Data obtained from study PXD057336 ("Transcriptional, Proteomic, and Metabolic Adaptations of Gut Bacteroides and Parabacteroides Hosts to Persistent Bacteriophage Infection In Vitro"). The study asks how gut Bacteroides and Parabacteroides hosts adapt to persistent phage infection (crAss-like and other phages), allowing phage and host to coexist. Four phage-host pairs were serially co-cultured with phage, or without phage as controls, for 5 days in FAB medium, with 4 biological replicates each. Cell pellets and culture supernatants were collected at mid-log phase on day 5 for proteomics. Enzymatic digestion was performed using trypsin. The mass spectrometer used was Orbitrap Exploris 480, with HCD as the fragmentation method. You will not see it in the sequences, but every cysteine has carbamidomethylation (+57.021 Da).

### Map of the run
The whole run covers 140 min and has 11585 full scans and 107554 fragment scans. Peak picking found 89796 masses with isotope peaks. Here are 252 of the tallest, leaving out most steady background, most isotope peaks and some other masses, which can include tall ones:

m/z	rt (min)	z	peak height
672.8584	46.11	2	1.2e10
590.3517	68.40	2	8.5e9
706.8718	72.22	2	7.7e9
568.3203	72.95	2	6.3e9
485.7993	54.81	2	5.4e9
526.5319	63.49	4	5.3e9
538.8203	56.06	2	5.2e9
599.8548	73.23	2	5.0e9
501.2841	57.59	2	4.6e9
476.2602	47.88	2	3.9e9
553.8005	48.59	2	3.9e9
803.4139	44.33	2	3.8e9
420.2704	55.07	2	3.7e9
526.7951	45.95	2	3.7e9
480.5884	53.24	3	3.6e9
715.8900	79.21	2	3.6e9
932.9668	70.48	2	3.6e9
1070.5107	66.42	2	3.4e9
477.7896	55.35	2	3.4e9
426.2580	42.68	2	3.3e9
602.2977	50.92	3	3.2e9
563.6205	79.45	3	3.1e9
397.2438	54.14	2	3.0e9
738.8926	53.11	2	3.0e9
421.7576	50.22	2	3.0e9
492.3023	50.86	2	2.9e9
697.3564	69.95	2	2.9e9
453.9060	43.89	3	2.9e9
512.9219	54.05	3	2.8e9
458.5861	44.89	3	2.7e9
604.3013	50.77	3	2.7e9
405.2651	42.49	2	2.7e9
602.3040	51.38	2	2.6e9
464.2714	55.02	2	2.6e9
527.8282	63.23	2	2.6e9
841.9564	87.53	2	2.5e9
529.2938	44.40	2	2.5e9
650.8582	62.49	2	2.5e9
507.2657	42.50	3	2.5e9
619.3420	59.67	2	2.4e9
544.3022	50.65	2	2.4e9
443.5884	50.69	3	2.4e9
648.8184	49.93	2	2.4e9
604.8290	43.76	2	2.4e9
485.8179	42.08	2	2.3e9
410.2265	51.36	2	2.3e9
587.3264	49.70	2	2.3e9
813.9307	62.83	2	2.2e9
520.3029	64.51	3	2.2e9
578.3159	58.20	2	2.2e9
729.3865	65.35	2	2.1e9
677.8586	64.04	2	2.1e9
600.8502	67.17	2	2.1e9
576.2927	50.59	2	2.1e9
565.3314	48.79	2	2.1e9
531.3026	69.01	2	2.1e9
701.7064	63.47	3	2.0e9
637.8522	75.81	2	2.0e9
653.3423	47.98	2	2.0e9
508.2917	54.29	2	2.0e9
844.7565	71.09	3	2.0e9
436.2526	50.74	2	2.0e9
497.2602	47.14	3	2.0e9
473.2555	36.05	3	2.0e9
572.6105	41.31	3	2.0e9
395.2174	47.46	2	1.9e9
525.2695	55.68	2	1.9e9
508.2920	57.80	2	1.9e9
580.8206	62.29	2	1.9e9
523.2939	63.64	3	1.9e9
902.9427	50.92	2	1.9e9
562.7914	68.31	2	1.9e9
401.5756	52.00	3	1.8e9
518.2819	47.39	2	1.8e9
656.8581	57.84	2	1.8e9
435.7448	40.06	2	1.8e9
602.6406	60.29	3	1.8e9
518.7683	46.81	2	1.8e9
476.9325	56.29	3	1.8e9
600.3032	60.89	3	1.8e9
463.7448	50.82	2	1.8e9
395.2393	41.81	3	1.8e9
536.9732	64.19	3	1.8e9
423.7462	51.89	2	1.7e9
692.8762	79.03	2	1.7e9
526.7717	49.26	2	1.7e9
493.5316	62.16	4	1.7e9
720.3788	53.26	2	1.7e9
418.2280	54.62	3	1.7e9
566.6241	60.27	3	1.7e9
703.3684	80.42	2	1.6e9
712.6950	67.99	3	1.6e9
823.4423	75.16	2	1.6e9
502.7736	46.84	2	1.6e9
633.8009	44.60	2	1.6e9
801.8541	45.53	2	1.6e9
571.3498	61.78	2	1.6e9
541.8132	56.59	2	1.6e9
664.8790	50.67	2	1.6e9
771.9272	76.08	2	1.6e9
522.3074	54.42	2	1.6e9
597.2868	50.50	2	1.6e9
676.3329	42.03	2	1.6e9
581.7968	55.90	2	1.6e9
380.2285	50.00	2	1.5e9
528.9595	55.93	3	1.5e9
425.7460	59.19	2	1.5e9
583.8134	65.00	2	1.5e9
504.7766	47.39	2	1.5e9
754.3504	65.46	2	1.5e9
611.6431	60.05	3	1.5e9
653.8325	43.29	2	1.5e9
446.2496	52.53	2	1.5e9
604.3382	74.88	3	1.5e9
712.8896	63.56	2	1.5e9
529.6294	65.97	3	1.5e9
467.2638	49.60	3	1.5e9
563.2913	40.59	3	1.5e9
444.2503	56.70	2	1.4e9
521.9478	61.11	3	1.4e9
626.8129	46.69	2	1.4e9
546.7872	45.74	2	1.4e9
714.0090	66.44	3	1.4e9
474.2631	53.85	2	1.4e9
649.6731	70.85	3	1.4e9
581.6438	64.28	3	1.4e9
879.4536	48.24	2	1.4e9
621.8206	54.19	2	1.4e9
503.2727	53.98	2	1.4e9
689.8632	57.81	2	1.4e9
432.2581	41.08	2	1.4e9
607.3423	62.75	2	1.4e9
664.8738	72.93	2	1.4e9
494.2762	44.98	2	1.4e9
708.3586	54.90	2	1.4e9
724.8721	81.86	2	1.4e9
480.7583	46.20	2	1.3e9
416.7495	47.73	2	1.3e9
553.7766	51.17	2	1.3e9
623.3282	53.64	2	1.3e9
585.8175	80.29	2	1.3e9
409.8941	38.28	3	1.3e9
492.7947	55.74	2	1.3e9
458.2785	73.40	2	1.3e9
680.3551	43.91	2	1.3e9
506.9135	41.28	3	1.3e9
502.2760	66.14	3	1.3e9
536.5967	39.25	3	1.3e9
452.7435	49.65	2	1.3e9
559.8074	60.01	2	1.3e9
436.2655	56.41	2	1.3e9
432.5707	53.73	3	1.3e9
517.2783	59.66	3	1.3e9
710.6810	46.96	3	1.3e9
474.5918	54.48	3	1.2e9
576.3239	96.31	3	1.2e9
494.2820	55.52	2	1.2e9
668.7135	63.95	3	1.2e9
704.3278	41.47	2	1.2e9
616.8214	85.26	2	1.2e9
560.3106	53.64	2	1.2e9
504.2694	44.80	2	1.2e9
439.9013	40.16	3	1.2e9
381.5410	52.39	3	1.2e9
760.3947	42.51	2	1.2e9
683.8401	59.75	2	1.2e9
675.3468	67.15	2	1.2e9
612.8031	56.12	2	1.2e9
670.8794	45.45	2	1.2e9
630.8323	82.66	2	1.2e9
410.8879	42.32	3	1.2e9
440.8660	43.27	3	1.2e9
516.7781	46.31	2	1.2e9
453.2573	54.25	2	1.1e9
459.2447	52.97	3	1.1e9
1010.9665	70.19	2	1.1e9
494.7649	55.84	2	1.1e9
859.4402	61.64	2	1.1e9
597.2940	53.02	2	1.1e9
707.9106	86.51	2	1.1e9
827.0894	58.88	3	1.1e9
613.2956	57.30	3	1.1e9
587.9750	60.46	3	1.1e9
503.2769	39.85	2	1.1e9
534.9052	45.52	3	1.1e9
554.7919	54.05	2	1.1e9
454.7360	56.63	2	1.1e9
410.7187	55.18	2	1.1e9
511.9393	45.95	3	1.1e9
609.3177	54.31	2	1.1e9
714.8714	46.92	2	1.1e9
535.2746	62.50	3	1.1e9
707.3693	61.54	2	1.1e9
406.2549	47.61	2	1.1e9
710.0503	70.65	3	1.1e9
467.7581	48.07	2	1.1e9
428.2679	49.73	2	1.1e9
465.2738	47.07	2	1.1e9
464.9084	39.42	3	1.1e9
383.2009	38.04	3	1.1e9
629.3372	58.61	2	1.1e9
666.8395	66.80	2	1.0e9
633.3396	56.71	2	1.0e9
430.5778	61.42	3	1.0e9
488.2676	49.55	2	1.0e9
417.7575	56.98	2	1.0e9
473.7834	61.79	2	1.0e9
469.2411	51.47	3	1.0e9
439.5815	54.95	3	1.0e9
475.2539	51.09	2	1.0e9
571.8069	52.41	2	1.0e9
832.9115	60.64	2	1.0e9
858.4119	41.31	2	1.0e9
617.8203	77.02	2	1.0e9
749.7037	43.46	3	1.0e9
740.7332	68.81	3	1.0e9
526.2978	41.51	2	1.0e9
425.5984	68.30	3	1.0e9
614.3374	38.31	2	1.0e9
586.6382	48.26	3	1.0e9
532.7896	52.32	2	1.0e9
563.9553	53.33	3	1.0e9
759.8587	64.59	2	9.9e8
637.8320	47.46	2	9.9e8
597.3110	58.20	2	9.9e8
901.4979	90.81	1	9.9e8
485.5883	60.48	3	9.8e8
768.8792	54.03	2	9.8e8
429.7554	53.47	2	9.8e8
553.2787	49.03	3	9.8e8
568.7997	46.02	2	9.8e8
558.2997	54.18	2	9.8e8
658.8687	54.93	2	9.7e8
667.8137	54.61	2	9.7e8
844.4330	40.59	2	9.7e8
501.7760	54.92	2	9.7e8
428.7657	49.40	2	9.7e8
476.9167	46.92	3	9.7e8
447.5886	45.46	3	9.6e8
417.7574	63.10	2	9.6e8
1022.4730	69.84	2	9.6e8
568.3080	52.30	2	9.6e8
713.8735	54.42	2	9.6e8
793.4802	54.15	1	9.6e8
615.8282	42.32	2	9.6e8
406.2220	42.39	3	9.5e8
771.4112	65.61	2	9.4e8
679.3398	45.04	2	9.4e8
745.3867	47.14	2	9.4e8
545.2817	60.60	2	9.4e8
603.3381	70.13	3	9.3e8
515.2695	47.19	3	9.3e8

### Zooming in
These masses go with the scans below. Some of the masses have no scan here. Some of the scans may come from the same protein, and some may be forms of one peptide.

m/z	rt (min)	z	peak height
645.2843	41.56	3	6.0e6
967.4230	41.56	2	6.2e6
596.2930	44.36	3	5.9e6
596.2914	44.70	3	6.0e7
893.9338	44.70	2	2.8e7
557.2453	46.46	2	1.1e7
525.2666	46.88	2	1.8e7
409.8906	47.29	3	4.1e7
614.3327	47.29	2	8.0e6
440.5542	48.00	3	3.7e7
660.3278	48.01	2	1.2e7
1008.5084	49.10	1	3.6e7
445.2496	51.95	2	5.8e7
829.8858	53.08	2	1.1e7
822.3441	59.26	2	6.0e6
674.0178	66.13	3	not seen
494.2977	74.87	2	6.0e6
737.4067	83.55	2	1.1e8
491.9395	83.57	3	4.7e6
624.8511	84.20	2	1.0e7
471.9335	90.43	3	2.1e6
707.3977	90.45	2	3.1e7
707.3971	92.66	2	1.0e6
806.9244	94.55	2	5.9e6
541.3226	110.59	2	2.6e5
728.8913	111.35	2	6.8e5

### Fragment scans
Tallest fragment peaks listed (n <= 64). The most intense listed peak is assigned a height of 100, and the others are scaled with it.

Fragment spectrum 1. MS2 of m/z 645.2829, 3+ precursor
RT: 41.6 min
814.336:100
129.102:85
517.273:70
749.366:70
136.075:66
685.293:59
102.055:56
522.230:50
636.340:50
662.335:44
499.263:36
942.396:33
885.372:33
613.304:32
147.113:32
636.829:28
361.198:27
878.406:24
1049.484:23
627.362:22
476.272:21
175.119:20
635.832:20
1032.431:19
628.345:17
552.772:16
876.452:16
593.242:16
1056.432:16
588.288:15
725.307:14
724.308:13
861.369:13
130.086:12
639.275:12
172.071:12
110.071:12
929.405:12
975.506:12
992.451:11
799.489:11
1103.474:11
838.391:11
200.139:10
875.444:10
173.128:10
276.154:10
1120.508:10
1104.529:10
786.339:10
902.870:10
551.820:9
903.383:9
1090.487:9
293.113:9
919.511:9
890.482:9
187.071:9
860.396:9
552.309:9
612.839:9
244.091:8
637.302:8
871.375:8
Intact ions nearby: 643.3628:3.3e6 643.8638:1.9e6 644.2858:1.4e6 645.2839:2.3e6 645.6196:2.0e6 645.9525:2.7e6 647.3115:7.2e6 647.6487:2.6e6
Likeliest peptide: RYSDYEAGNESGESLEK
Confidence: 99%
Could also be: n/a
Source protein: RagB/SusD family nutrient uptake outer membrane protein (DWX27_11345, A0A3E4KTD1, Bacteroides intestinalis)
Peak labels: immonium E at 102.055, y_1-H2O at 129.102, y_1-NH3 at 130.086, immonium Y at 136.075, y_1 at 147.113, int(GN) at 172.071, int(GE) at 187.071, int(NE) at 244.091, y_2 at 276.154, int(YE) at 293.113, y_4 at 476.272, b_4 at 522.230, y_5-NH3 at 588.288, b_10^2 at 593.242, p-H2O^3 at 639.275, y_6 at 662.335, b_5 at 685.293, y_7 at 749.366, a_6 at 786.339, b_6 at 814.336, y_8-H2O at 860.396, y_8 at 878.406, b_7 at 885.372, b_8 at 942.396, y_9 at 992.451, b_9 at 1056.432, y_11-NH3 at 1103.474, y_11 at 1120.508

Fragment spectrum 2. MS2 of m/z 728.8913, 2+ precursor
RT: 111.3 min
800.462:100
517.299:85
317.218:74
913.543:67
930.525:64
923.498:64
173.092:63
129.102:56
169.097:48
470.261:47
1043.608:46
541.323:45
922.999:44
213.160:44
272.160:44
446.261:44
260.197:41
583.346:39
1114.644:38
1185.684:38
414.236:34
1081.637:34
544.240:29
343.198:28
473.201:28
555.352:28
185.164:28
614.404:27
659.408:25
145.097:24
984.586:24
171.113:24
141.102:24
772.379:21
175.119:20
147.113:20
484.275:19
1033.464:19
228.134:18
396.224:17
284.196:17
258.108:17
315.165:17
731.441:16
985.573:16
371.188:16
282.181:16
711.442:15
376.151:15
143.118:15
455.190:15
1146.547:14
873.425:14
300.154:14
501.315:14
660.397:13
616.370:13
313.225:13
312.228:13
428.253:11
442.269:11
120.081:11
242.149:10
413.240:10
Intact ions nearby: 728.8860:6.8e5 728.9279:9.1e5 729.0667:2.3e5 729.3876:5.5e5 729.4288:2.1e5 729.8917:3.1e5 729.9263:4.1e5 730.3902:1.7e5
Likeliest peptide: (pyro)-QYTPALADLNIVR
Confidence: 99%
Could also be: n/a
Source protein: RagB/SusD family nutrient uptake outer membrane protein (DWX27_11345, A0A3E4KTD1, Bacteroides intestinalis)
Peak labels: y_1 at 175.119, int(PAL) at 282.181, int(LAD) at 300.154, b_3 at 376.151, int(LADL) at 413.240, b_4-H2O at 455.190, b_4 at 473.201, y_4 at 501.315, y_10^2 at 541.323, b_5 at 544.240, y_5 at 614.404, y_7 at 800.462, y_8 at 913.543, y_9 at 984.586, y_10 at 1081.637
Likely also present: TAVAAIEAAGGSVVKL/2 at m/z 728.92, with b_2 at 173.092, y_2 at 260.197, b_3 at 272.160, b_4 at 343.198, b_5 at 414.236, y_7 at 659.408, y_10 at 930.525, y_11 at 1043.608, y_12 at 1114.644, y_13 at 1185.684

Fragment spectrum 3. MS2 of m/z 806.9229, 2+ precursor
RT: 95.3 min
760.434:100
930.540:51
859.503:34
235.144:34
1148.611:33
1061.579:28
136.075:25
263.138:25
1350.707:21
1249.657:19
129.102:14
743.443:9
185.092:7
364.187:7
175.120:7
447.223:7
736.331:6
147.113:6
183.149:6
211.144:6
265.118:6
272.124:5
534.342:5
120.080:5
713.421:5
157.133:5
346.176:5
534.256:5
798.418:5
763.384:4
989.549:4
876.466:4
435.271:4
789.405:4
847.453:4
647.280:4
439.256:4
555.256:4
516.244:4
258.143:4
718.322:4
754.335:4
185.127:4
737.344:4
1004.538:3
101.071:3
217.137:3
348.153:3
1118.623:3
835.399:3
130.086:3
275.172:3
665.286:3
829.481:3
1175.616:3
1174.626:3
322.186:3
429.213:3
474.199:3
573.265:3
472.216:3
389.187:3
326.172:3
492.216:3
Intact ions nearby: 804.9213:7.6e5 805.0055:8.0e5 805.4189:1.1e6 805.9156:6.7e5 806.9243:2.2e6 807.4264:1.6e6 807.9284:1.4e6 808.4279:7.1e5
Likeliest peptide: VYTTSMAVPEVLFR
Confidence: 99%
Could also be: n/a
Source protein: RagB/SusD family nutrient uptake outer membrane protein (DWX27_11345, A0A3E4KTD1, Bacteroides intestinalis)
Peak labels: immonium F at 120.080, immonium Y at 136.075, y_1 at 175.120, a_2 at 235.144, b_2 at 263.138, int(YT) at 265.118, y_2 at 322.186, int(VPE) at 326.172, b_3-H2O at 346.176, b_3 at 364.187, int(SMAV) at 389.187, y_3 at 435.271, int(PEVL) at 439.256, b_4-H2O at 447.223, b_5-H2O at 534.256, y_4 at 534.342, b_7-H2O at 736.331, y_6 at 760.434, b_8-H2O at 835.399, y_7 at 859.503, y_8 at 930.540, y_9 at 1061.579, y_10 at 1148.611, y_11 at 1249.657, y_12 at 1350.707

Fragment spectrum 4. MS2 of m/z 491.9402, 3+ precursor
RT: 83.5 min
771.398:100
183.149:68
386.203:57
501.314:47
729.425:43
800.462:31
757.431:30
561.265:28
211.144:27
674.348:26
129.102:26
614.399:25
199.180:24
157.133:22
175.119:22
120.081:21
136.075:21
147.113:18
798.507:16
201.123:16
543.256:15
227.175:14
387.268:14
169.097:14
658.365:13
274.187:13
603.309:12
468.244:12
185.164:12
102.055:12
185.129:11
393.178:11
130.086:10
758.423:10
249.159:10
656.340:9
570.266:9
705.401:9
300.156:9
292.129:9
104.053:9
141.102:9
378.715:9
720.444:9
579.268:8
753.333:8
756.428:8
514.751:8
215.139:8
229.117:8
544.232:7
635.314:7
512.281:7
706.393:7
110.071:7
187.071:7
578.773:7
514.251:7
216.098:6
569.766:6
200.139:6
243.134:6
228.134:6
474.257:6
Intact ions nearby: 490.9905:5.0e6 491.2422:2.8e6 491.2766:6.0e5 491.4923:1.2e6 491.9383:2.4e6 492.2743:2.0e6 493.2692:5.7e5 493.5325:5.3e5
Compared with scan 2, this peptide measures about 17.03 Da heavier. Shared peaks include scan 2's y_1, y_4, y_5 and y_7. Shifted by that mass: that scan's b_3 to 393.178, b_5 to 561.265.
Likeliest peptide: QYTPALADLNIVR
Confidence: 99%
Could also be: n/a
Source protein: RagB/SusD family nutrient uptake outer membrane protein (DWX27_11345, A0A3E4KTD1, Bacteroides intestinalis)
Peak labels: immonium Y at 136.075, y_1 at 175.119, y_2 at 274.187, b_2 at 292.129, int(LAD) at 300.156, y_3 at 387.268, b_3 at 393.178, int(PALAD) at 468.244, y_4 at 501.314, b_5-H2O at 543.256, b_5 at 561.265, y_5 at 614.399, b_6-H2O at 656.340, b_6 at 674.348, y_6 at 729.425, y_7 at 800.462

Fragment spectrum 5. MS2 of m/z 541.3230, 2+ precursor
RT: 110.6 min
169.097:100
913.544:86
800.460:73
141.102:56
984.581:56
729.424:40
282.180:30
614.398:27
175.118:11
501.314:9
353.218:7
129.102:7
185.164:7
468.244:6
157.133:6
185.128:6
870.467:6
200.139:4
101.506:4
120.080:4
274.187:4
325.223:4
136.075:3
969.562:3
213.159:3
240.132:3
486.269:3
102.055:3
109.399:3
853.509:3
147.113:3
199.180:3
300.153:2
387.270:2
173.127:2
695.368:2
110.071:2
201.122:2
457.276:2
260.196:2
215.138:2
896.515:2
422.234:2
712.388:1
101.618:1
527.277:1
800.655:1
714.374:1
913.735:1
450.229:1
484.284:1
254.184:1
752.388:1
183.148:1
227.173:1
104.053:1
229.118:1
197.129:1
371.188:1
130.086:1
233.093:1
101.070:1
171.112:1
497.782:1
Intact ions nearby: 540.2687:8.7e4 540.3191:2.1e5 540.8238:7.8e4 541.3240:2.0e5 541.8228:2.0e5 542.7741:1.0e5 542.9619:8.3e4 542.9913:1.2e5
Against scan 4, the neutral mass is about 392.17 Da lighter. Shared peaks include that scan's y_1, y_2, y_3, y_4, y_5, y_6 and y_7. Moved by the same mass: scan 4's b_5 to 169.097 (b_2 here), b_6 to 282.180 (b_3 here).
Likeliest peptide: PALADLNIVR
Confidence: 99%
Could also be: n/a
Source protein: RagB/SusD family nutrient uptake outer membrane protein (DWX27_11345, A0A3E4KTD1, Bacteroides intestinalis)
Peak labels: a_2 at 141.102, int(AL-CO) at 157.133, b_2 at 169.097, y_1 at 175.118, int(AL) at 185.128, int(IV-CO) at 185.164, int(DL-CO) at 201.122, int(IV) at 213.159, int(DL) at 229.118, a_3 at 254.184, y_2 at 274.187, b_3 at 282.180, int(LAD) at 300.153, a_4 at 325.223, b_4 at 353.218, int(ALAD) at 371.188, y_3 at 387.270, b_5-H2O at 450.229, y_8^2 at 457.276, b_5 at 468.244, y_4-NH3 at 484.284, y_4 at 501.314, y_5 at 614.398, b_7 at 695.368, y_6 at 729.424, y_7 at 800.460, y_8-NH3 at 896.515, y_8 at 913.544, y_9 at 984.581

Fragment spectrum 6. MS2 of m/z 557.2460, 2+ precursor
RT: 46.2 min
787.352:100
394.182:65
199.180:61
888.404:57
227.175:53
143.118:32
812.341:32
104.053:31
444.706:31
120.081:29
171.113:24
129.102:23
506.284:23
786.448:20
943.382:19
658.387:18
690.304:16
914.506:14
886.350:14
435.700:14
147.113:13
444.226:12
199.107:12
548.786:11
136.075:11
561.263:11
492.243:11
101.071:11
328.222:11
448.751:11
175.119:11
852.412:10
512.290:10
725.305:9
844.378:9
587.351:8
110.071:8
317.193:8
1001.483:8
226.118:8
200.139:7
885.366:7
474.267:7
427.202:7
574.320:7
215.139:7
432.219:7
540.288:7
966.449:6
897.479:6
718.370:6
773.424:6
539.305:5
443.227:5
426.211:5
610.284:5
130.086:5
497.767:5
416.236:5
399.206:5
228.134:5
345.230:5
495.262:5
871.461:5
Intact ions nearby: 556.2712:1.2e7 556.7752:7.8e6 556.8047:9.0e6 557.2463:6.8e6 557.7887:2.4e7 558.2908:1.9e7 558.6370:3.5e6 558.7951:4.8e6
Likeliest peptide: GLMSDDYNAK
Confidence: 99%
Could also be: n/a
Source protein: RagB/SusD family nutrient uptake outer membrane protein (DWX27_11345, A0A3E4KTD1, Bacteroides intestinalis)
Peak labels: immonium M at 104.053, y_1-H2O at 129.102, y_1-NH3 at 130.086, immonium Y at 136.075, a_2 at 143.118, y_1 at 147.113, b_2 at 171.113, y_2-H2O at 200.139, y_5 at 610.284, y_6 at 725.305, y_7 at 812.341, y_8 at 943.382
Likely also present: ILTPEEDAAR/2 at m/z 557.78, with y_1 at 175.119, b_2 at 227.175, y_3 at 317.193, b_3 at 328.222, y_4 at 432.219, y_5 at 561.263, y_6 at 690.304, y_7 at 787.352, y_8 at 888.404, y_9 at 1001.483

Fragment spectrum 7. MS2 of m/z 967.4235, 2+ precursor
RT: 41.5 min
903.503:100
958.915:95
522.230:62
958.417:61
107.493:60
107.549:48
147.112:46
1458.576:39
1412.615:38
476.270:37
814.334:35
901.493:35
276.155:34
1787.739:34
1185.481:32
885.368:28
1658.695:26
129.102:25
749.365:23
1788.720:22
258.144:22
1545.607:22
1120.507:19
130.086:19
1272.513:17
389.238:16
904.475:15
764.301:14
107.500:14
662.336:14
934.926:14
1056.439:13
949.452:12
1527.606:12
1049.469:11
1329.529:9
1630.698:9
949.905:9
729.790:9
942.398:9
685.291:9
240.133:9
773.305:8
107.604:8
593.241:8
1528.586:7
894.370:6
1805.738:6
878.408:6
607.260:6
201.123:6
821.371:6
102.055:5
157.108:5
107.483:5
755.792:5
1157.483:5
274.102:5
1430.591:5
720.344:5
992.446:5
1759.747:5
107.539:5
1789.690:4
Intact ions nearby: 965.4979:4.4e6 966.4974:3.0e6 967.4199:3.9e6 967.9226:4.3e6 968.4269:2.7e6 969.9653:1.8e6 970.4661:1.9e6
The same neutral mass as scan 1, at another charge and at about the same time. Shared peaks include scan 1's y_1, y_2, y_4, y_6, y_7, y_8, y_9 and y_11.
Likeliest peptide: RYSDYEAGNESGESLEK
Confidence: 99%
Could also be: n/a
Source protein: RagB/SusD family nutrient uptake outer membrane protein (DWX27_11345, A0A3E4KTD1, Bacteroides intestinalis)
Peak labels: immonium E at 102.055, y_1-H2O at 129.102, y_1-NH3 at 130.086, y_1 at 147.112, int(SL) at 201.123, y_2-H2O at 258.144, int(ESG) at 274.102, y_2 at 276.155, y_3 at 389.238, y_4 at 476.270, b_4 at 522.230, b_10^2 at 593.241, y_6 at 662.336, b_5 at 685.291, b_13^2 at 729.790, y_7 at 749.365, b_14-H2O^2 at 764.301, b_14^2 at 773.305, b_6 at 814.334, y_8 at 878.408, b_7 at 885.368, b_16^2 at 894.370, b_8 at 942.398, p-H2O^2 at 958.417, p-NH3^2 at 958.915, y_9 at 992.446, y_10 at 1049.469, b_9 at 1056.439, y_11 at 1120.507, a_10 at 1157.483, b_10 at 1185.481, b_11 at 1272.513, b_12 at 1329.529, y_13 at 1412.615, b_13 at 1458.576, b_14-H2O at 1527.606, b_14-NH3 at 1528.586, b_14 at 1545.607, a_15 at 1630.698, b_15 at 1658.695, a_16 at 1759.747, b_16 at 1787.739

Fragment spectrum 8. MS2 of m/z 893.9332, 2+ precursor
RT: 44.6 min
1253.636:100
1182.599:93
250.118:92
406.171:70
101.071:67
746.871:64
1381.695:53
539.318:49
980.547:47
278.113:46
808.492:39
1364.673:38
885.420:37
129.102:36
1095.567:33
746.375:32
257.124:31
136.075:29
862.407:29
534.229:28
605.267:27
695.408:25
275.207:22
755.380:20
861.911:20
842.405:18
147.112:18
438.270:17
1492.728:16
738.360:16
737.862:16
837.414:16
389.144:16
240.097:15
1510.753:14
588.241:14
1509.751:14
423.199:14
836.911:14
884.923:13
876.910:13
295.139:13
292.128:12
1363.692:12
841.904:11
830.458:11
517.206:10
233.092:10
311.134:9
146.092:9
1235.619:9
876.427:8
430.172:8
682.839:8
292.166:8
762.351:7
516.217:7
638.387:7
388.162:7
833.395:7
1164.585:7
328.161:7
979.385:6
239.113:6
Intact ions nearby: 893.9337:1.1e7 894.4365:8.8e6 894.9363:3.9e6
Likeliest peptide: NYQQASDGDLGVTYKK
Confidence: 99%
Could also be: n/a
Source protein: RagB/SusD family nutrient uptake outer membrane protein (DWX27_11345, A0A3E4KTD1, Bacteroides intestinalis)
Peak labels: immonium Q at 101.071, y_1-H2O at 129.102, immonium Y at 136.075, y_1 at 147.112, a_2 at 250.118, int(QQ) at 257.124, y_2 at 275.207, b_2 at 278.113, int(YQ) at 292.128, int(YK) at 292.166, int(QQA) at 328.161, b_3-H2O at 388.162, b_3-NH3 at 389.144, b_3 at 406.171, y_3 at 438.270, b_4-H2O at 516.217, b_4-NH3 at 517.206, b_4 at 534.229, y_4 at 539.318, b_5-NH3 at 588.241, b_5 at 605.267, y_5 at 638.387, y_13-NH3^2 at 682.839, y_6 at 695.408, y_14-H2O^2 at 746.375, y_14-NH3^2 at 746.871, y_14^2 at 755.380, y_7 at 808.492, y_15^2 at 836.911, y_15^2 isotope at 837.414, p-H2O^2 at 884.923, p-NH3^2 at 885.420, y_9 at 980.547, y_10 at 1095.567, y_11-H2O at 1164.585, y_11 at 1182.599, y_12-H2O at 1235.619, y_12 at 1253.636, y_13-H2O at 1363.692, y_13-NH3 at 1364.673, y_13 at 1381.695, y_14-NH3 at 1492.728, y_14 at 1509.751, y_14 isotope at 1510.753

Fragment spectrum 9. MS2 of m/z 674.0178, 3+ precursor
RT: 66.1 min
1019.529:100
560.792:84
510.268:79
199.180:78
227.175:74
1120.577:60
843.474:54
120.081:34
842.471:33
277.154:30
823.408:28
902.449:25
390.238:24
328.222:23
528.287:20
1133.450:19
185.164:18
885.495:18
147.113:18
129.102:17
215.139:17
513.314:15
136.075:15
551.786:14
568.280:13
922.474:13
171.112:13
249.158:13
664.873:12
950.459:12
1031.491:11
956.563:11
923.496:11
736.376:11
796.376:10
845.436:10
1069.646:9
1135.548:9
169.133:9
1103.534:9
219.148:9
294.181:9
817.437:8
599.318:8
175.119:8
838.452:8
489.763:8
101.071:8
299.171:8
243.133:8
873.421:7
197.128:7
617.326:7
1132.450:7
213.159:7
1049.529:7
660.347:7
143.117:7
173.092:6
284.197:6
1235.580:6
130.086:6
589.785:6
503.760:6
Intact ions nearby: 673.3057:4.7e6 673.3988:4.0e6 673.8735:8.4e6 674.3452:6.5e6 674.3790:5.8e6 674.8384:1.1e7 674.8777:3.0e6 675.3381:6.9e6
Likeliest peptide: MEIERHPLEPFLPANAR
Confidence: 90%
Could also be: n/a
Source protein: Uracil-DNA glycosylase family protein (DW712_03075, A0A414LI42, Bacteroides intestinalis)
Peak labels: immonium F at 120.081, y_1 at 175.119, b_8^2 at 503.760, y_5 at 528.287, b_9^2 at 568.280, b_6 at 796.376, y_8 at 885.495, b_9 at 1135.548
Likely also present: IGFEGGQM(ox)PIQR/2 at m/z 674.84, with b_2 at 171.112, y_4 at 513.314, y_5 at 660.347, y_8 at 902.449, y_9 at 1031.491, y_11 at 1235.580

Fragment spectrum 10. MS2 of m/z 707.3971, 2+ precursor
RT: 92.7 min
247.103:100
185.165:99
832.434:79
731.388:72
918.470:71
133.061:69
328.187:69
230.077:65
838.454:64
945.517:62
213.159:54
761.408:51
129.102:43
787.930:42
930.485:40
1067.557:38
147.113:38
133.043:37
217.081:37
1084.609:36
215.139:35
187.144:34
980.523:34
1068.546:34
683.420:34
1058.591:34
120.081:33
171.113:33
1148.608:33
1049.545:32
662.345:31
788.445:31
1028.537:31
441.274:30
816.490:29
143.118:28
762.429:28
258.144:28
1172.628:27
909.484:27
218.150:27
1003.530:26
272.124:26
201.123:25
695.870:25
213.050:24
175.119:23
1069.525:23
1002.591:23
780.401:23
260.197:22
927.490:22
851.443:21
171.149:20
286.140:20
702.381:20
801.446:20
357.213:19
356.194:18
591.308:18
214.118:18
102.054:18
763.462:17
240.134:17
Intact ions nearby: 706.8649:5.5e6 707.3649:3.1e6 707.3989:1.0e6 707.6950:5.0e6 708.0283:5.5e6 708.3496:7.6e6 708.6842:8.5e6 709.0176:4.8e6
Likeliest peptide: LGANLLAECLALR
Confidence: 99%
Could also be: n/a
Source protein: RagB/SusD family nutrient uptake outer membrane protein (DWX27_11345, A0A3E4KTD1, Bacteroides intestinalis)
Peak labels: immonium E at 102.054, immonium C(cam) at 133.043, a_2 at 143.118, b_2 at 171.113, y_1 at 175.119, b_4 at 356.194, y_6 at 761.408, y_7 at 832.434, y_8 at 945.517, y_9 at 1058.591, y_10 at 1172.628
Likely also present: VLDLIAHM(ox)ASVNN/2 at m/z 706.86, with y_1 at 133.061, b_2 at 213.159, y_2 at 247.103, b_3 at 328.187, b_8 at 909.484, b_9 at 980.523, b_10 at 1067.557

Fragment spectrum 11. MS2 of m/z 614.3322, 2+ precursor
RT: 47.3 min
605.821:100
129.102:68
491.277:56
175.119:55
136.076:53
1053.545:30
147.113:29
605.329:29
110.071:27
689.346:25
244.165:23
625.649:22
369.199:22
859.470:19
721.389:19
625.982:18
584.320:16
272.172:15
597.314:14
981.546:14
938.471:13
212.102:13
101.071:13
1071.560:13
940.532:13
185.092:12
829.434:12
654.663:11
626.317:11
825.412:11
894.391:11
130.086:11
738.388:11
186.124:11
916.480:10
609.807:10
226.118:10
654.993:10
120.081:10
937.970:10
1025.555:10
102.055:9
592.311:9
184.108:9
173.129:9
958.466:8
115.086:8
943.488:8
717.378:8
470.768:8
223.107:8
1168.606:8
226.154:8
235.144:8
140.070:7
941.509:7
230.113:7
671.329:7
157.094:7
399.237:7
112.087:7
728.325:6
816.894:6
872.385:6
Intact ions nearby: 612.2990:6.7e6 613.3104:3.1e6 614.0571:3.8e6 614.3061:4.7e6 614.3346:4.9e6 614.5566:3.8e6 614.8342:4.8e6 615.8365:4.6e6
Likeliest peptide: RLELAFEGHR
Confidence: 99%
Could also be: n/a
Source protein: RagB/SusD family nutrient uptake outer membrane protein (DWX27_11345, A0A3E4KTD1, Bacteroides intestinalis)
Peak labels: immonium E at 102.055, immonium H at 110.071, immonium R-NH3 at 112.087, immonium F at 120.081, y_1 at 175.119, y_3 at 369.199, b_3 at 399.237, p-H2O^2 at 605.329, p-NH3^2 at 605.821, y_7 at 829.434, b_7 at 859.470, b_8 at 916.480, y_8 at 958.466, a_9 at 1025.555, b_9 at 1053.545, y_9 at 1071.560

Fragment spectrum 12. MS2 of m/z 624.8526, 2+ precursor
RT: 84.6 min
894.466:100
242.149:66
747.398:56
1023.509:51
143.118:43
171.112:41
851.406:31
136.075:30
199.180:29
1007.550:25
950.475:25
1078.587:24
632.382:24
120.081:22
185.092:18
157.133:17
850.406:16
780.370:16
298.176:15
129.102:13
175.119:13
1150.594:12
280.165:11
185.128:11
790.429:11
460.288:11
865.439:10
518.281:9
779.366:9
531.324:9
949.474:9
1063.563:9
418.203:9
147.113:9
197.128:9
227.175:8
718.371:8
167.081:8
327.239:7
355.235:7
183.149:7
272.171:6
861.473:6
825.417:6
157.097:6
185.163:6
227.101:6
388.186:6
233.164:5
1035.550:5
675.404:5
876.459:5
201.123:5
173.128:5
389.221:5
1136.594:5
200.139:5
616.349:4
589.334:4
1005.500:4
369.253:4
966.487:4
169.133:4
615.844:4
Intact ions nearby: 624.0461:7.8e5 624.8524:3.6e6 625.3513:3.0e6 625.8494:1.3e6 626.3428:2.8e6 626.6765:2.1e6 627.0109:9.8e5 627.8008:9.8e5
Likeliest peptide: GIALFDTATAIR
Confidence: 99%
Could also be: n/a
Source protein: Uracil-DNA glycosylase family protein (DW712_03075, A0A414LI42, Bacteroides intestinalis)
Peak labels: immonium F at 120.081, a_2 at 143.118, int(IA-CO) at 157.133, b_2 at 171.112, y_1 at 175.119, int(IA) at 185.128, b_3 at 242.149, a_4 at 327.239, b_4 at 355.235, y_4 at 460.288, y_5 at 531.324, p-H2O^2 at 615.844, p-H2O^2 isotope at 616.349, b_7 at 718.371, y_7 at 747.398, y_8-H2O at 876.459, y_8 at 894.466, y_9 at 1007.550, y_10 at 1078.587
Likely also present: IIGTFEEITAR/2 at m/z 625.34, with b_2 at 227.175, y_7 at 865.439, y_8 at 966.487, y_9 at 1023.509, y_10 at 1136.594

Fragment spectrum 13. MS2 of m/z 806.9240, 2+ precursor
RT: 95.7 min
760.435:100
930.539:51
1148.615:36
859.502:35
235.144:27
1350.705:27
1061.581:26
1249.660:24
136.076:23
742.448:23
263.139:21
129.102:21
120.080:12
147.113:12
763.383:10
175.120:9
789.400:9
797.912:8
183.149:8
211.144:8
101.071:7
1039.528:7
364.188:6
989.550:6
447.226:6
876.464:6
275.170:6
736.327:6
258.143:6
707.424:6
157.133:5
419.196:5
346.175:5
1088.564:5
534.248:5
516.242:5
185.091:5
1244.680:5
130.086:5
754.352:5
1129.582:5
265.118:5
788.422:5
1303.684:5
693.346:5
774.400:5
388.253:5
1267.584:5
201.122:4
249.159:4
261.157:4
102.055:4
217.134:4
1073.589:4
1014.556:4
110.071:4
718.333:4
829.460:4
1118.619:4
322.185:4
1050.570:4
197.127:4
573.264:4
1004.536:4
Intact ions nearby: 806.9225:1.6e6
Same precursor as scan 3 and at about the same time. Recurring here: scan 3's y_2, y_6, y_7, y_8, y_9, y_10, y_11 and y_12.
Likeliest peptide: VYTTSMAVPEVLFR
Confidence: 99%
Could also be: n/a
Source protein: RagB/SusD family nutrient uptake outer membrane protein (DWX27_11345, A0A3E4KTD1, Bacteroides intestinalis)
Peak labels: immonium E at 102.055, immonium F at 120.080, immonium Y at 136.076, y_1 at 175.120, int(VP) at 197.127, a_2 at 235.144, int(LF) at 261.157, b_2 at 263.139, int(YT) at 265.118, y_2 at 322.185, b_3-H2O at 346.175, b_3 at 364.188, b_4-H2O at 447.226, b_5-H2O at 534.248, b_7-H2O at 736.327, b_7 at 754.352, y_6 at 760.435, p-H2O^2 at 797.912, y_7 at 859.502, y_8 at 930.539, y_9 at 1061.581, y_10 at 1148.615, y_11 at 1249.660, y_12 at 1350.705

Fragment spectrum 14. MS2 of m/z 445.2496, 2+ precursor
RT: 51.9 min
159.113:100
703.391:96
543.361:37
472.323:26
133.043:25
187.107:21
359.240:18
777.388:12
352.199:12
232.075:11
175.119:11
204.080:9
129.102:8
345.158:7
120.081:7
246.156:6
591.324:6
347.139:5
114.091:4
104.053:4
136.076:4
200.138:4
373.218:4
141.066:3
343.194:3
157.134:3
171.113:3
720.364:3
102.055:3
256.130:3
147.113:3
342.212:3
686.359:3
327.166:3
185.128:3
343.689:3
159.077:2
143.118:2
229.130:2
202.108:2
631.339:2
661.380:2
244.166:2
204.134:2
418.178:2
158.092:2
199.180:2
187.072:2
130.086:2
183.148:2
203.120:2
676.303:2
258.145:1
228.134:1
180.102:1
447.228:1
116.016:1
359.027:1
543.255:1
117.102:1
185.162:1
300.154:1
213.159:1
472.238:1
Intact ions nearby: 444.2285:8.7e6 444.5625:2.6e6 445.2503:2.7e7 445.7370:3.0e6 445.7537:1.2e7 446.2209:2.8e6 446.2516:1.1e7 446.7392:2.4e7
Likeliest peptide: SVCAILAR
Confidence: 99%
Could also be: n/a
Source protein: RagB/SusD family nutrient uptake outer membrane protein (DWX27_11345, A0A3E4KTD1, Bacteroides intestinalis)
Peak labels: immonium C(cam) at 133.043, int(AI-CO) at 157.134, y_1-NH3 at 158.092, a_2 at 159.113, y_1 at 175.119, int(AI) at 185.128, b_2 at 187.107, int(CA-CO) at 204.080, y_2-NH3 at 229.130, int(CA) at 232.075, y_2 at 246.156, y_3-NH3 at 342.212, y_6-NH3^2 at 343.689, int(CAI) at 345.158, b_3 at 347.139, y_6^2 at 352.199, y_3 at 359.240, b_4 at 418.178, y_4 at 472.323, y_5 at 543.361, y_6-NH3 at 686.359, y_6 at 703.391

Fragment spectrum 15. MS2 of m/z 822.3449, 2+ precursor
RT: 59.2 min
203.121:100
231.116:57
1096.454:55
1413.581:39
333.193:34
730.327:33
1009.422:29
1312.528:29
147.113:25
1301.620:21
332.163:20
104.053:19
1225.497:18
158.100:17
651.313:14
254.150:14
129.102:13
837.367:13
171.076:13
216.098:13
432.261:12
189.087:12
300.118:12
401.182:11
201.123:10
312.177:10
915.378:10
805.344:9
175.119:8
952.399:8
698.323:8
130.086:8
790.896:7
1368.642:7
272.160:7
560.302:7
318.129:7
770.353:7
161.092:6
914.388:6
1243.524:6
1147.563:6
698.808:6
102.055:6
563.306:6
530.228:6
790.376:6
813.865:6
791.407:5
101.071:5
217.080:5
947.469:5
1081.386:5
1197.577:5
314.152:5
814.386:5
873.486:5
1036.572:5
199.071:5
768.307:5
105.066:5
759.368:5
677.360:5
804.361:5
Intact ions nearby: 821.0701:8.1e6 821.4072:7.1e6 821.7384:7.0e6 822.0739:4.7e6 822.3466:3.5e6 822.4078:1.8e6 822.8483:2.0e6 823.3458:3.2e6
Likeliest peptide: MVTSESGDCNMVWK
Confidence: 99%
Could also be: n/a
Source protein: RagB/SusD family nutrient uptake outer membrane protein (DWX27_11345, A0A3E4KTD1, Bacteroides intestinalis)
Peak labels: immonium E at 102.055, immonium M at 104.053, y_1-H2O at 129.102, y_1-NH3 at 130.086, y_1 at 147.113, int(TS-CO) at 161.092, int(TS-H2O) at 171.076, int(TS) at 189.087, int(SE-H2O) at 199.071, int(VT) at 201.123, a_2 at 203.121, int(SE) at 217.080, b_2 at 231.116, int(TSE-H2O) at 300.118, b_3-H2O at 314.152, int(TSE) at 318.129, b_3 at 332.163, y_2 at 333.193, b_4-H2O at 401.182, y_3 at 432.261, b_5-H2O at 530.228, y_4 at 563.306, y_6 at 837.367, y_7 at 952.399, y_8 at 1009.422, b_10 at 1081.386, y_9 at 1096.454, y_10 at 1225.497, y_11 at 1312.528, y_12 at 1413.581

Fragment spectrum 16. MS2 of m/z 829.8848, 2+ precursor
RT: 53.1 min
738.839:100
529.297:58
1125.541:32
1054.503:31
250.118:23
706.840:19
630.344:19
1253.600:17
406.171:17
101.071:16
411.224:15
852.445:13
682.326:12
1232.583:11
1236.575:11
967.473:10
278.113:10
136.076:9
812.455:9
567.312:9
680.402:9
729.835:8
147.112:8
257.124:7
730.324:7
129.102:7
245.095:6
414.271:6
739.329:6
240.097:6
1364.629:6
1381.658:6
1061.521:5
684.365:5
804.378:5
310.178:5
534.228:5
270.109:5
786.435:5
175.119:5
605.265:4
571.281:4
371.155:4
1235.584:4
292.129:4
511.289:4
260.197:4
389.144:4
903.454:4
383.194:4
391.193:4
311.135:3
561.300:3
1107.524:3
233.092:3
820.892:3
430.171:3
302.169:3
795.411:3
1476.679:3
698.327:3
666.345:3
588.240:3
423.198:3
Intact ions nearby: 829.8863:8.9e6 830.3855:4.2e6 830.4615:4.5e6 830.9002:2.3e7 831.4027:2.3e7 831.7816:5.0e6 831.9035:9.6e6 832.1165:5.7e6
Compared with scan 8, the neutral mass is about 128.10 Da lighter. The peaks in common include scan 8's b_2, b_3, b_4, b_5 and y_1. Moved by the same mass: that scan's y_3 to 310.178 (y_2 here), y_4 to 411.224 (y_3 here), y_6 to 567.312 (y_5 here), y_7 to 680.402 (y_6 here), y_9 to 852.445 (y_8 here).
Likeliest peptide: NYQQASDGDLGVTYK
Confidence: 99%
Could also be: n/a
Source protein: RagB/SusD family nutrient uptake outer membrane protein (DWX27_11345, A0A3E4KTD1, Bacteroides intestinalis)
Peak labels: immonium Q at 101.071, y_1-H2O at 129.102, immonium Y at 136.076, y_1 at 147.112, a_2 at 250.118, int(QQ) at 257.124, b_2 at 278.113, int(YQ) at 292.129, y_2 at 310.178, b_3-NH3 at 389.144, b_3 at 406.171, y_3 at 411.224, b_4 at 534.228, y_5 at 567.312, b_5-NH3 at 588.240, b_5 at 605.265, y_6 at 680.402, y_13-H2O^2 at 682.326, y_8 at 852.445, y_9 at 967.473, y_10 at 1054.503, y_11-H2O at 1107.524, y_11 at 1125.541, y_12-H2O at 1235.584, y_12-NH3 at 1236.575, y_12 at 1253.600, y_13-NH3 at 1364.629, y_13 at 1381.658

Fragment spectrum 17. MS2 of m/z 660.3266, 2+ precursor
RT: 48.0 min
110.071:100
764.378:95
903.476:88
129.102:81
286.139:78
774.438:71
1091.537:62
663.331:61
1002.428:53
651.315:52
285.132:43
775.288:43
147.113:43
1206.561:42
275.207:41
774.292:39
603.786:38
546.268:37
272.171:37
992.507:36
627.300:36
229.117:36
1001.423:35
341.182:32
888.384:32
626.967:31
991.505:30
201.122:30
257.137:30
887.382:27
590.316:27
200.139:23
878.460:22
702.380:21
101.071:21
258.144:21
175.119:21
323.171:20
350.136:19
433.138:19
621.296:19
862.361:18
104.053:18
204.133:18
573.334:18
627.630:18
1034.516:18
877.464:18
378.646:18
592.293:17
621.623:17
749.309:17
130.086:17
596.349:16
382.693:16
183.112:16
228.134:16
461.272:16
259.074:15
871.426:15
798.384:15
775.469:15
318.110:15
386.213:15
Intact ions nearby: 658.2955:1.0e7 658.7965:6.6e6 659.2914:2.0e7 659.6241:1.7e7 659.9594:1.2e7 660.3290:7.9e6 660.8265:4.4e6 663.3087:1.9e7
Likeliest peptide: LDGMEIAEADKK
Confidence: 99%
Could also be: n/a
Source protein: RagB/SusD family nutrient uptake outer membrane protein (DWX27_11345, A0A3E4KTD1, Bacteroides intestinalis)
Peak labels: immonium M at 104.053, y_1-H2O at 129.102, y_1-NH3 at 130.086, y_1 at 147.113, a_2 at 201.122, b_2 at 229.117, a_3 at 258.144, y_2 at 275.207, b_3 at 286.139, int(GME) at 318.110, int(DGME) at 433.138, y_4 at 461.272, y_10^2 at 546.268, y_5 at 590.316, y_11^2 at 603.786, p-H2O^2 at 651.315, y_7 at 774.438, y_8 at 903.476, y_9 at 1034.516, y_10 at 1091.537, y_11 at 1206.561

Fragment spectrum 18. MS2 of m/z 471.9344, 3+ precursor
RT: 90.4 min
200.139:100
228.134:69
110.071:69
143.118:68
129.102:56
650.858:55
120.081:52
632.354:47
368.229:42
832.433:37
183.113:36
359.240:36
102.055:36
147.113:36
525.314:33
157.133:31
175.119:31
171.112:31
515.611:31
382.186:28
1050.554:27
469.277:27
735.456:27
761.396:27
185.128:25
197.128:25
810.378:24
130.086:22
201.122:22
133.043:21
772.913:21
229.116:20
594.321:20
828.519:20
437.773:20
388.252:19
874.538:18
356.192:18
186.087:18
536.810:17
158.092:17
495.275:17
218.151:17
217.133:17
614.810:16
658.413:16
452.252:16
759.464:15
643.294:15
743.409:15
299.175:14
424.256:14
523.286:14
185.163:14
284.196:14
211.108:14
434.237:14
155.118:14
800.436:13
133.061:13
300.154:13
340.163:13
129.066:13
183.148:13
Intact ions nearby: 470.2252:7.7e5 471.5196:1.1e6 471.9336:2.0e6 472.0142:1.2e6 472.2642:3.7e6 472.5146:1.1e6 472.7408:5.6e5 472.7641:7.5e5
The same neutral mass as scan 10, at another charge, but 2 min earlier. The peaks in common include that scan's b_2, b_4, y_1, y_6 and y_7.
Likeliest peptide: LGANLLAECLALR
Confidence: 99%
Could also be: n/a
Source protein: RagB/SusD family nutrient uptake outer membrane protein (DWX27_11345, A0A3E4KTD1, Bacteroides intestinalis)
Peak labels: immonium E at 102.055, immonium C(cam) at 133.043, a_2 at 143.118, y_1-NH3 at 158.092, b_2 at 171.112, y_1 at 175.119, b_4 at 356.192, y_3 at 359.240, y_12^3 at 434.237, b_5-NH3 at 452.252, b_5 at 469.277, y_5 at 632.354, y_12^2 at 650.858, y_6 at 761.396, y_7 at 832.433

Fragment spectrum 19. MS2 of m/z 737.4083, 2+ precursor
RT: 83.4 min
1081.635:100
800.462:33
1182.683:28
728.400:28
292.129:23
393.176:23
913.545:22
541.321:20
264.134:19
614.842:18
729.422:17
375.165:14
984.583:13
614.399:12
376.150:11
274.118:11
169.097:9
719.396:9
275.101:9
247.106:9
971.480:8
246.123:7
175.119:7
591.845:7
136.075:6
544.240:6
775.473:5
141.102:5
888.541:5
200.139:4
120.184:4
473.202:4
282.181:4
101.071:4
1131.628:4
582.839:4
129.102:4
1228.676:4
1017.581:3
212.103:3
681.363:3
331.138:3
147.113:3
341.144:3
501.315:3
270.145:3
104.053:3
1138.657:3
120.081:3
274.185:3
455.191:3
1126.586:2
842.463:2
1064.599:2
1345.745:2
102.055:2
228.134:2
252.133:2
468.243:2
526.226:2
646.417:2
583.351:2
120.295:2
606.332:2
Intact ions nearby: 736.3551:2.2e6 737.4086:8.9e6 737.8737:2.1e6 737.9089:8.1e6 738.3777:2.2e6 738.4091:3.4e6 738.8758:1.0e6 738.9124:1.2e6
Same neutral mass as scan 4, in a different charge state and at about the same time. Recurring here: scan 4's b_2, b_3, y_1, y_2, y_4, y_5, y_6 and y_7.
Likeliest peptide: QYTPALADLNIVR
Confidence: 99%
Could also be: n/a
Source protein: RagB/SusD family nutrient uptake outer membrane protein (DWX27_11345, A0A3E4KTD1, Bacteroides intestinalis)
Peak labels: a_1 at 101.071, immonium Y at 136.075, int(PA-CO) at 141.102, int(PA) at 169.097, y_1 at 175.119, int(LN-CO) at 200.139, int(LN) at 228.134, int(TPA-H2O) at 252.133, a_2 at 264.134, int(TPA) at 270.145, b_2-H2O at 274.118, y_2 at 274.185, b_2-NH3 at 275.101, int(PAL) at 282.181, b_2 at 292.129, b_3-H2O at 375.165, b_3-NH3 at 376.150, b_3 at 393.176, int(PALAD) at 468.243, b_4-NH3 at 473.202, y_4 at 501.315, y_10^2 at 541.321, b_5-NH3 at 544.240, y_11-H2O^2 at 582.839, y_11^2 at 591.845, y_5 at 614.399, p-H2O^2 at 728.400, y_6 at 729.422, y_7 at 800.462, y_8 at 913.545, y_9 at 984.583, y_10-NH3 at 1064.599, y_10 at 1081.635, y_11 at 1182.683, y_12 at 1345.745
Likely also present: MDPNEIESISVLK/2 at m/z 737.88, with y_1 at 147.113, y_6 at 646.417, y_8 at 888.541, y_9 at 1017.581, y_10 at 1131.628, y_11 at 1228.676

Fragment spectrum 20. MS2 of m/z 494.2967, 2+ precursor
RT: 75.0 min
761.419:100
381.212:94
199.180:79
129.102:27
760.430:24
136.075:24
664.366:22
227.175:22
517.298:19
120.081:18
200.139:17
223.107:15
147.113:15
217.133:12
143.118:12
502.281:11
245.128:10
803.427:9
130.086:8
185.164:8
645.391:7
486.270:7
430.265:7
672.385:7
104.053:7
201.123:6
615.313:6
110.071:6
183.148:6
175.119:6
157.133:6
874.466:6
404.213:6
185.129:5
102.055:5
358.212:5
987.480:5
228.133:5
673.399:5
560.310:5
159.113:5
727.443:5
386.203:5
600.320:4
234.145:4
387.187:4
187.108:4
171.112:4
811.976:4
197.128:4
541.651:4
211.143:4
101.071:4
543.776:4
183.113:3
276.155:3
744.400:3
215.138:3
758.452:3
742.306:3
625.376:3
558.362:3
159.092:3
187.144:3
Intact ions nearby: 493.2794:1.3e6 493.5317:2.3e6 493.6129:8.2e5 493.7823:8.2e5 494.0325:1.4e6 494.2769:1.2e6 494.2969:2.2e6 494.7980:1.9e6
Likeliest peptide: IIPFLQEK
Confidence: 95%
Could also be: n/a
Source protein: Uracil-DNA glycosylase family protein (DW712_03075, A0A414LI42, Bacteroides intestinalis)
Peak labels: immonium Q at 101.071, immonium E at 102.055, immonium F at 120.081, y_1-H2O at 129.102, y_1-NH3 at 130.086, y_1 at 147.113, int(IP-CO) at 183.148, a_2 at 199.180, int(IP) at 211.143, int(PF-CO) at 217.133, b_2 at 227.175, int(PF) at 245.128, y_2 at 276.155, int(IPF) at 358.212, y_6^2 at 381.212, y_3-H2O at 386.203, y_3-NH3 at 387.187, y_3 at 404.213, int(PFLQ) at 486.270, y_4 at 517.298, int(PFLQE) at 615.313, y_5 at 664.366, y_6 at 761.419

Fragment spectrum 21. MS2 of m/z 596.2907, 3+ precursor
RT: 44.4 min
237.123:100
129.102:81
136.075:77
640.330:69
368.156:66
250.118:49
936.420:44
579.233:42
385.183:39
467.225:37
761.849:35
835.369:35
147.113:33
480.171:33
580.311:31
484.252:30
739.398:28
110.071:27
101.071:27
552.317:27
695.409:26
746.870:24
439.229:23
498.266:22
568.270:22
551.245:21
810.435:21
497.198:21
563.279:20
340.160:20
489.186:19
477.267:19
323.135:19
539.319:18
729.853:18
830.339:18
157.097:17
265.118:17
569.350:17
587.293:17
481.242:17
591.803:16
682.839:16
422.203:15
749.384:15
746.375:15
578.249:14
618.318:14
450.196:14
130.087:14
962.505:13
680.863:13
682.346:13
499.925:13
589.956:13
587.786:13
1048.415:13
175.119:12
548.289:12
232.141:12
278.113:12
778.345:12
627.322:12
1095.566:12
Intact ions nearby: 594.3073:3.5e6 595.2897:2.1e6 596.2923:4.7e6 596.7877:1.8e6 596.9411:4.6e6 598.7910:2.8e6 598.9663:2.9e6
Same neutral mass as scan 8, in a different charge state and at about the same time. Shared peaks include that scan's b_2, y_1, y_4, y_6 and y_10.
Likeliest peptide: NYQQASDGDLGVTYKK
Confidence: 90%
Could also be: n/a
Source protein: RagB/SusD family nutrient uptake outer membrane protein (DWX27_11345, A0A3E4KTD1, Bacteroides intestinalis)
Peak labels: immonium Q at 101.071, y_1-H2O at 129.102, y_1-NH3 at 130.087, immonium Y at 136.075, y_1 at 147.113, a_2 at 250.118, b_2 at 278.113, y_4 at 539.319, y_10^2 at 548.289, y_11^2 at 591.803, y_12-H2O^2 at 618.318, y_12^2 at 627.322, y_13-H2O^2 at 682.346, y_13-NH3^2 at 682.839, y_6 at 695.409, y_14-H2O^2 at 746.375, y_14-NH3^2 at 746.870, y_10 at 1095.566
Likely also present: TYGGHGEQM(ox)AVYASTAK/3 at m/z 596.27, with b_2 at 265.118, y_5 at 477.267, y_6 at 640.330, y_7 at 739.398, y_8 at 810.435, b_8 at 830.339, b_10 at 1048.415

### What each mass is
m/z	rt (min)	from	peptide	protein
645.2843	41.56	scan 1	RYSDYEAGNESGESLEK	RagB/SusD family nutrient uptake outer membrane protein (A0A3E4KTD1)
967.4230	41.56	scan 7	RYSDYEAGNESGESLEK	RagB/SusD family nutrient uptake outer membrane protein (A0A3E4KTD1)
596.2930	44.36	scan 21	NYQQASDGDLGVTYKK	RagB/SusD family nutrient uptake outer membrane protein (A0A3E4KTD1)
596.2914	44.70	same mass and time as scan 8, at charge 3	NYQQASDGDLGVTYKK	RagB/SusD family nutrient uptake outer membrane protein (A0A3E4KTD1)
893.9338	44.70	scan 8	NYQQASDGDLGVTYKK	RagB/SusD family nutrient uptake outer membrane protein (A0A3E4KTD1)
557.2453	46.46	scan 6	GLMSDDYNAK	RagB/SusD family nutrient uptake outer membrane protein (A0A3E4KTD1)
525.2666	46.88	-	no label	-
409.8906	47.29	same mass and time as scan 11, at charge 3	RLELAFEGHR	RagB/SusD family nutrient uptake outer membrane protein (A0A3E4KTD1)
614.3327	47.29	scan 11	RLELAFEGHR	RagB/SusD family nutrient uptake outer membrane protein (A0A3E4KTD1)
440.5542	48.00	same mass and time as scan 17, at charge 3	LDGMEIAEADKK	RagB/SusD family nutrient uptake outer membrane protein (A0A3E4KTD1)
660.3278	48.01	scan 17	LDGMEIAEADKK	RagB/SusD family nutrient uptake outer membrane protein (A0A3E4KTD1)
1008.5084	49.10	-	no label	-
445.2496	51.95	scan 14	SVCAILAR	RagB/SusD family nutrient uptake outer membrane protein (A0A3E4KTD1)
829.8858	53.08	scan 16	NYQQASDGDLGVTYK	RagB/SusD family nutrient uptake outer membrane protein (A0A3E4KTD1)
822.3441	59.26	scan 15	MVTSESGDCNMVWK	RagB/SusD family nutrient uptake outer membrane protein (A0A3E4KTD1)
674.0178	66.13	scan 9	MEIERHPLEPFLPANAR	Uracil-DNA glycosylase family protein (A0A414LI42)
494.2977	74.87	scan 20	IIPFLQEK	Uracil-DNA glycosylase family protein (A0A414LI42)
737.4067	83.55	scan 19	QYTPALADLNIVR	RagB/SusD family nutrient uptake outer membrane protein (A0A3E4KTD1)
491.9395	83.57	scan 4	QYTPALADLNIVR	RagB/SusD family nutrient uptake outer membrane protein (A0A3E4KTD1)
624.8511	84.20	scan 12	GIALFDTATAIR	Uracil-DNA glycosylase family protein (A0A414LI42)
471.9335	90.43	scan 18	LGANLLAECLALR	RagB/SusD family nutrient uptake outer membrane protein (A0A3E4KTD1)
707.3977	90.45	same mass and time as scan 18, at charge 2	LGANLLAECLALR	RagB/SusD family nutrient uptake outer membrane protein (A0A3E4KTD1)
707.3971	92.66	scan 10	LGANLLAECLALR	RagB/SusD family nutrient uptake outer membrane protein (A0A3E4KTD1)
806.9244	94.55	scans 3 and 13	VYTTSMAVPEVLFR	RagB/SusD family nutrient uptake outer membrane protein (A0A3E4KTD1)
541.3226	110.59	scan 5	PALADLNIVR	RagB/SusD family nutrient uptake outer membrane protein (A0A3E4KTD1)
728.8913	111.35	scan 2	(pyro)-QYTPALADLNIVR	RagB/SusD family nutrient uptake outer membrane protein (A0A3E4KTD1)

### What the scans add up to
- Scans 1, 2, 3, 4, 5, 6, 7, 8, 10, 11, 13, 14, 15, 16, 17, 18, 19 and 21: 12 peptides of RagB/SusD family nutrient uptake outer membrane protein (DWX27_11345, A0A3E4KTD1, Bacteroides intestinalis). These scans cover residues 124-148, 162-177, 205-214, 223-230, 265-278, 327-340, 374-386, 389-405 and 412-421 of its 480 residues.
- Scans 9, 12 and 20: 3 peptides of Uracil-DNA glycosylase family protein (DW712_03075, A0A414LI42, Bacteroides intestinalis). These scans cover residues 1-17 and 72-91 of its 191 residues.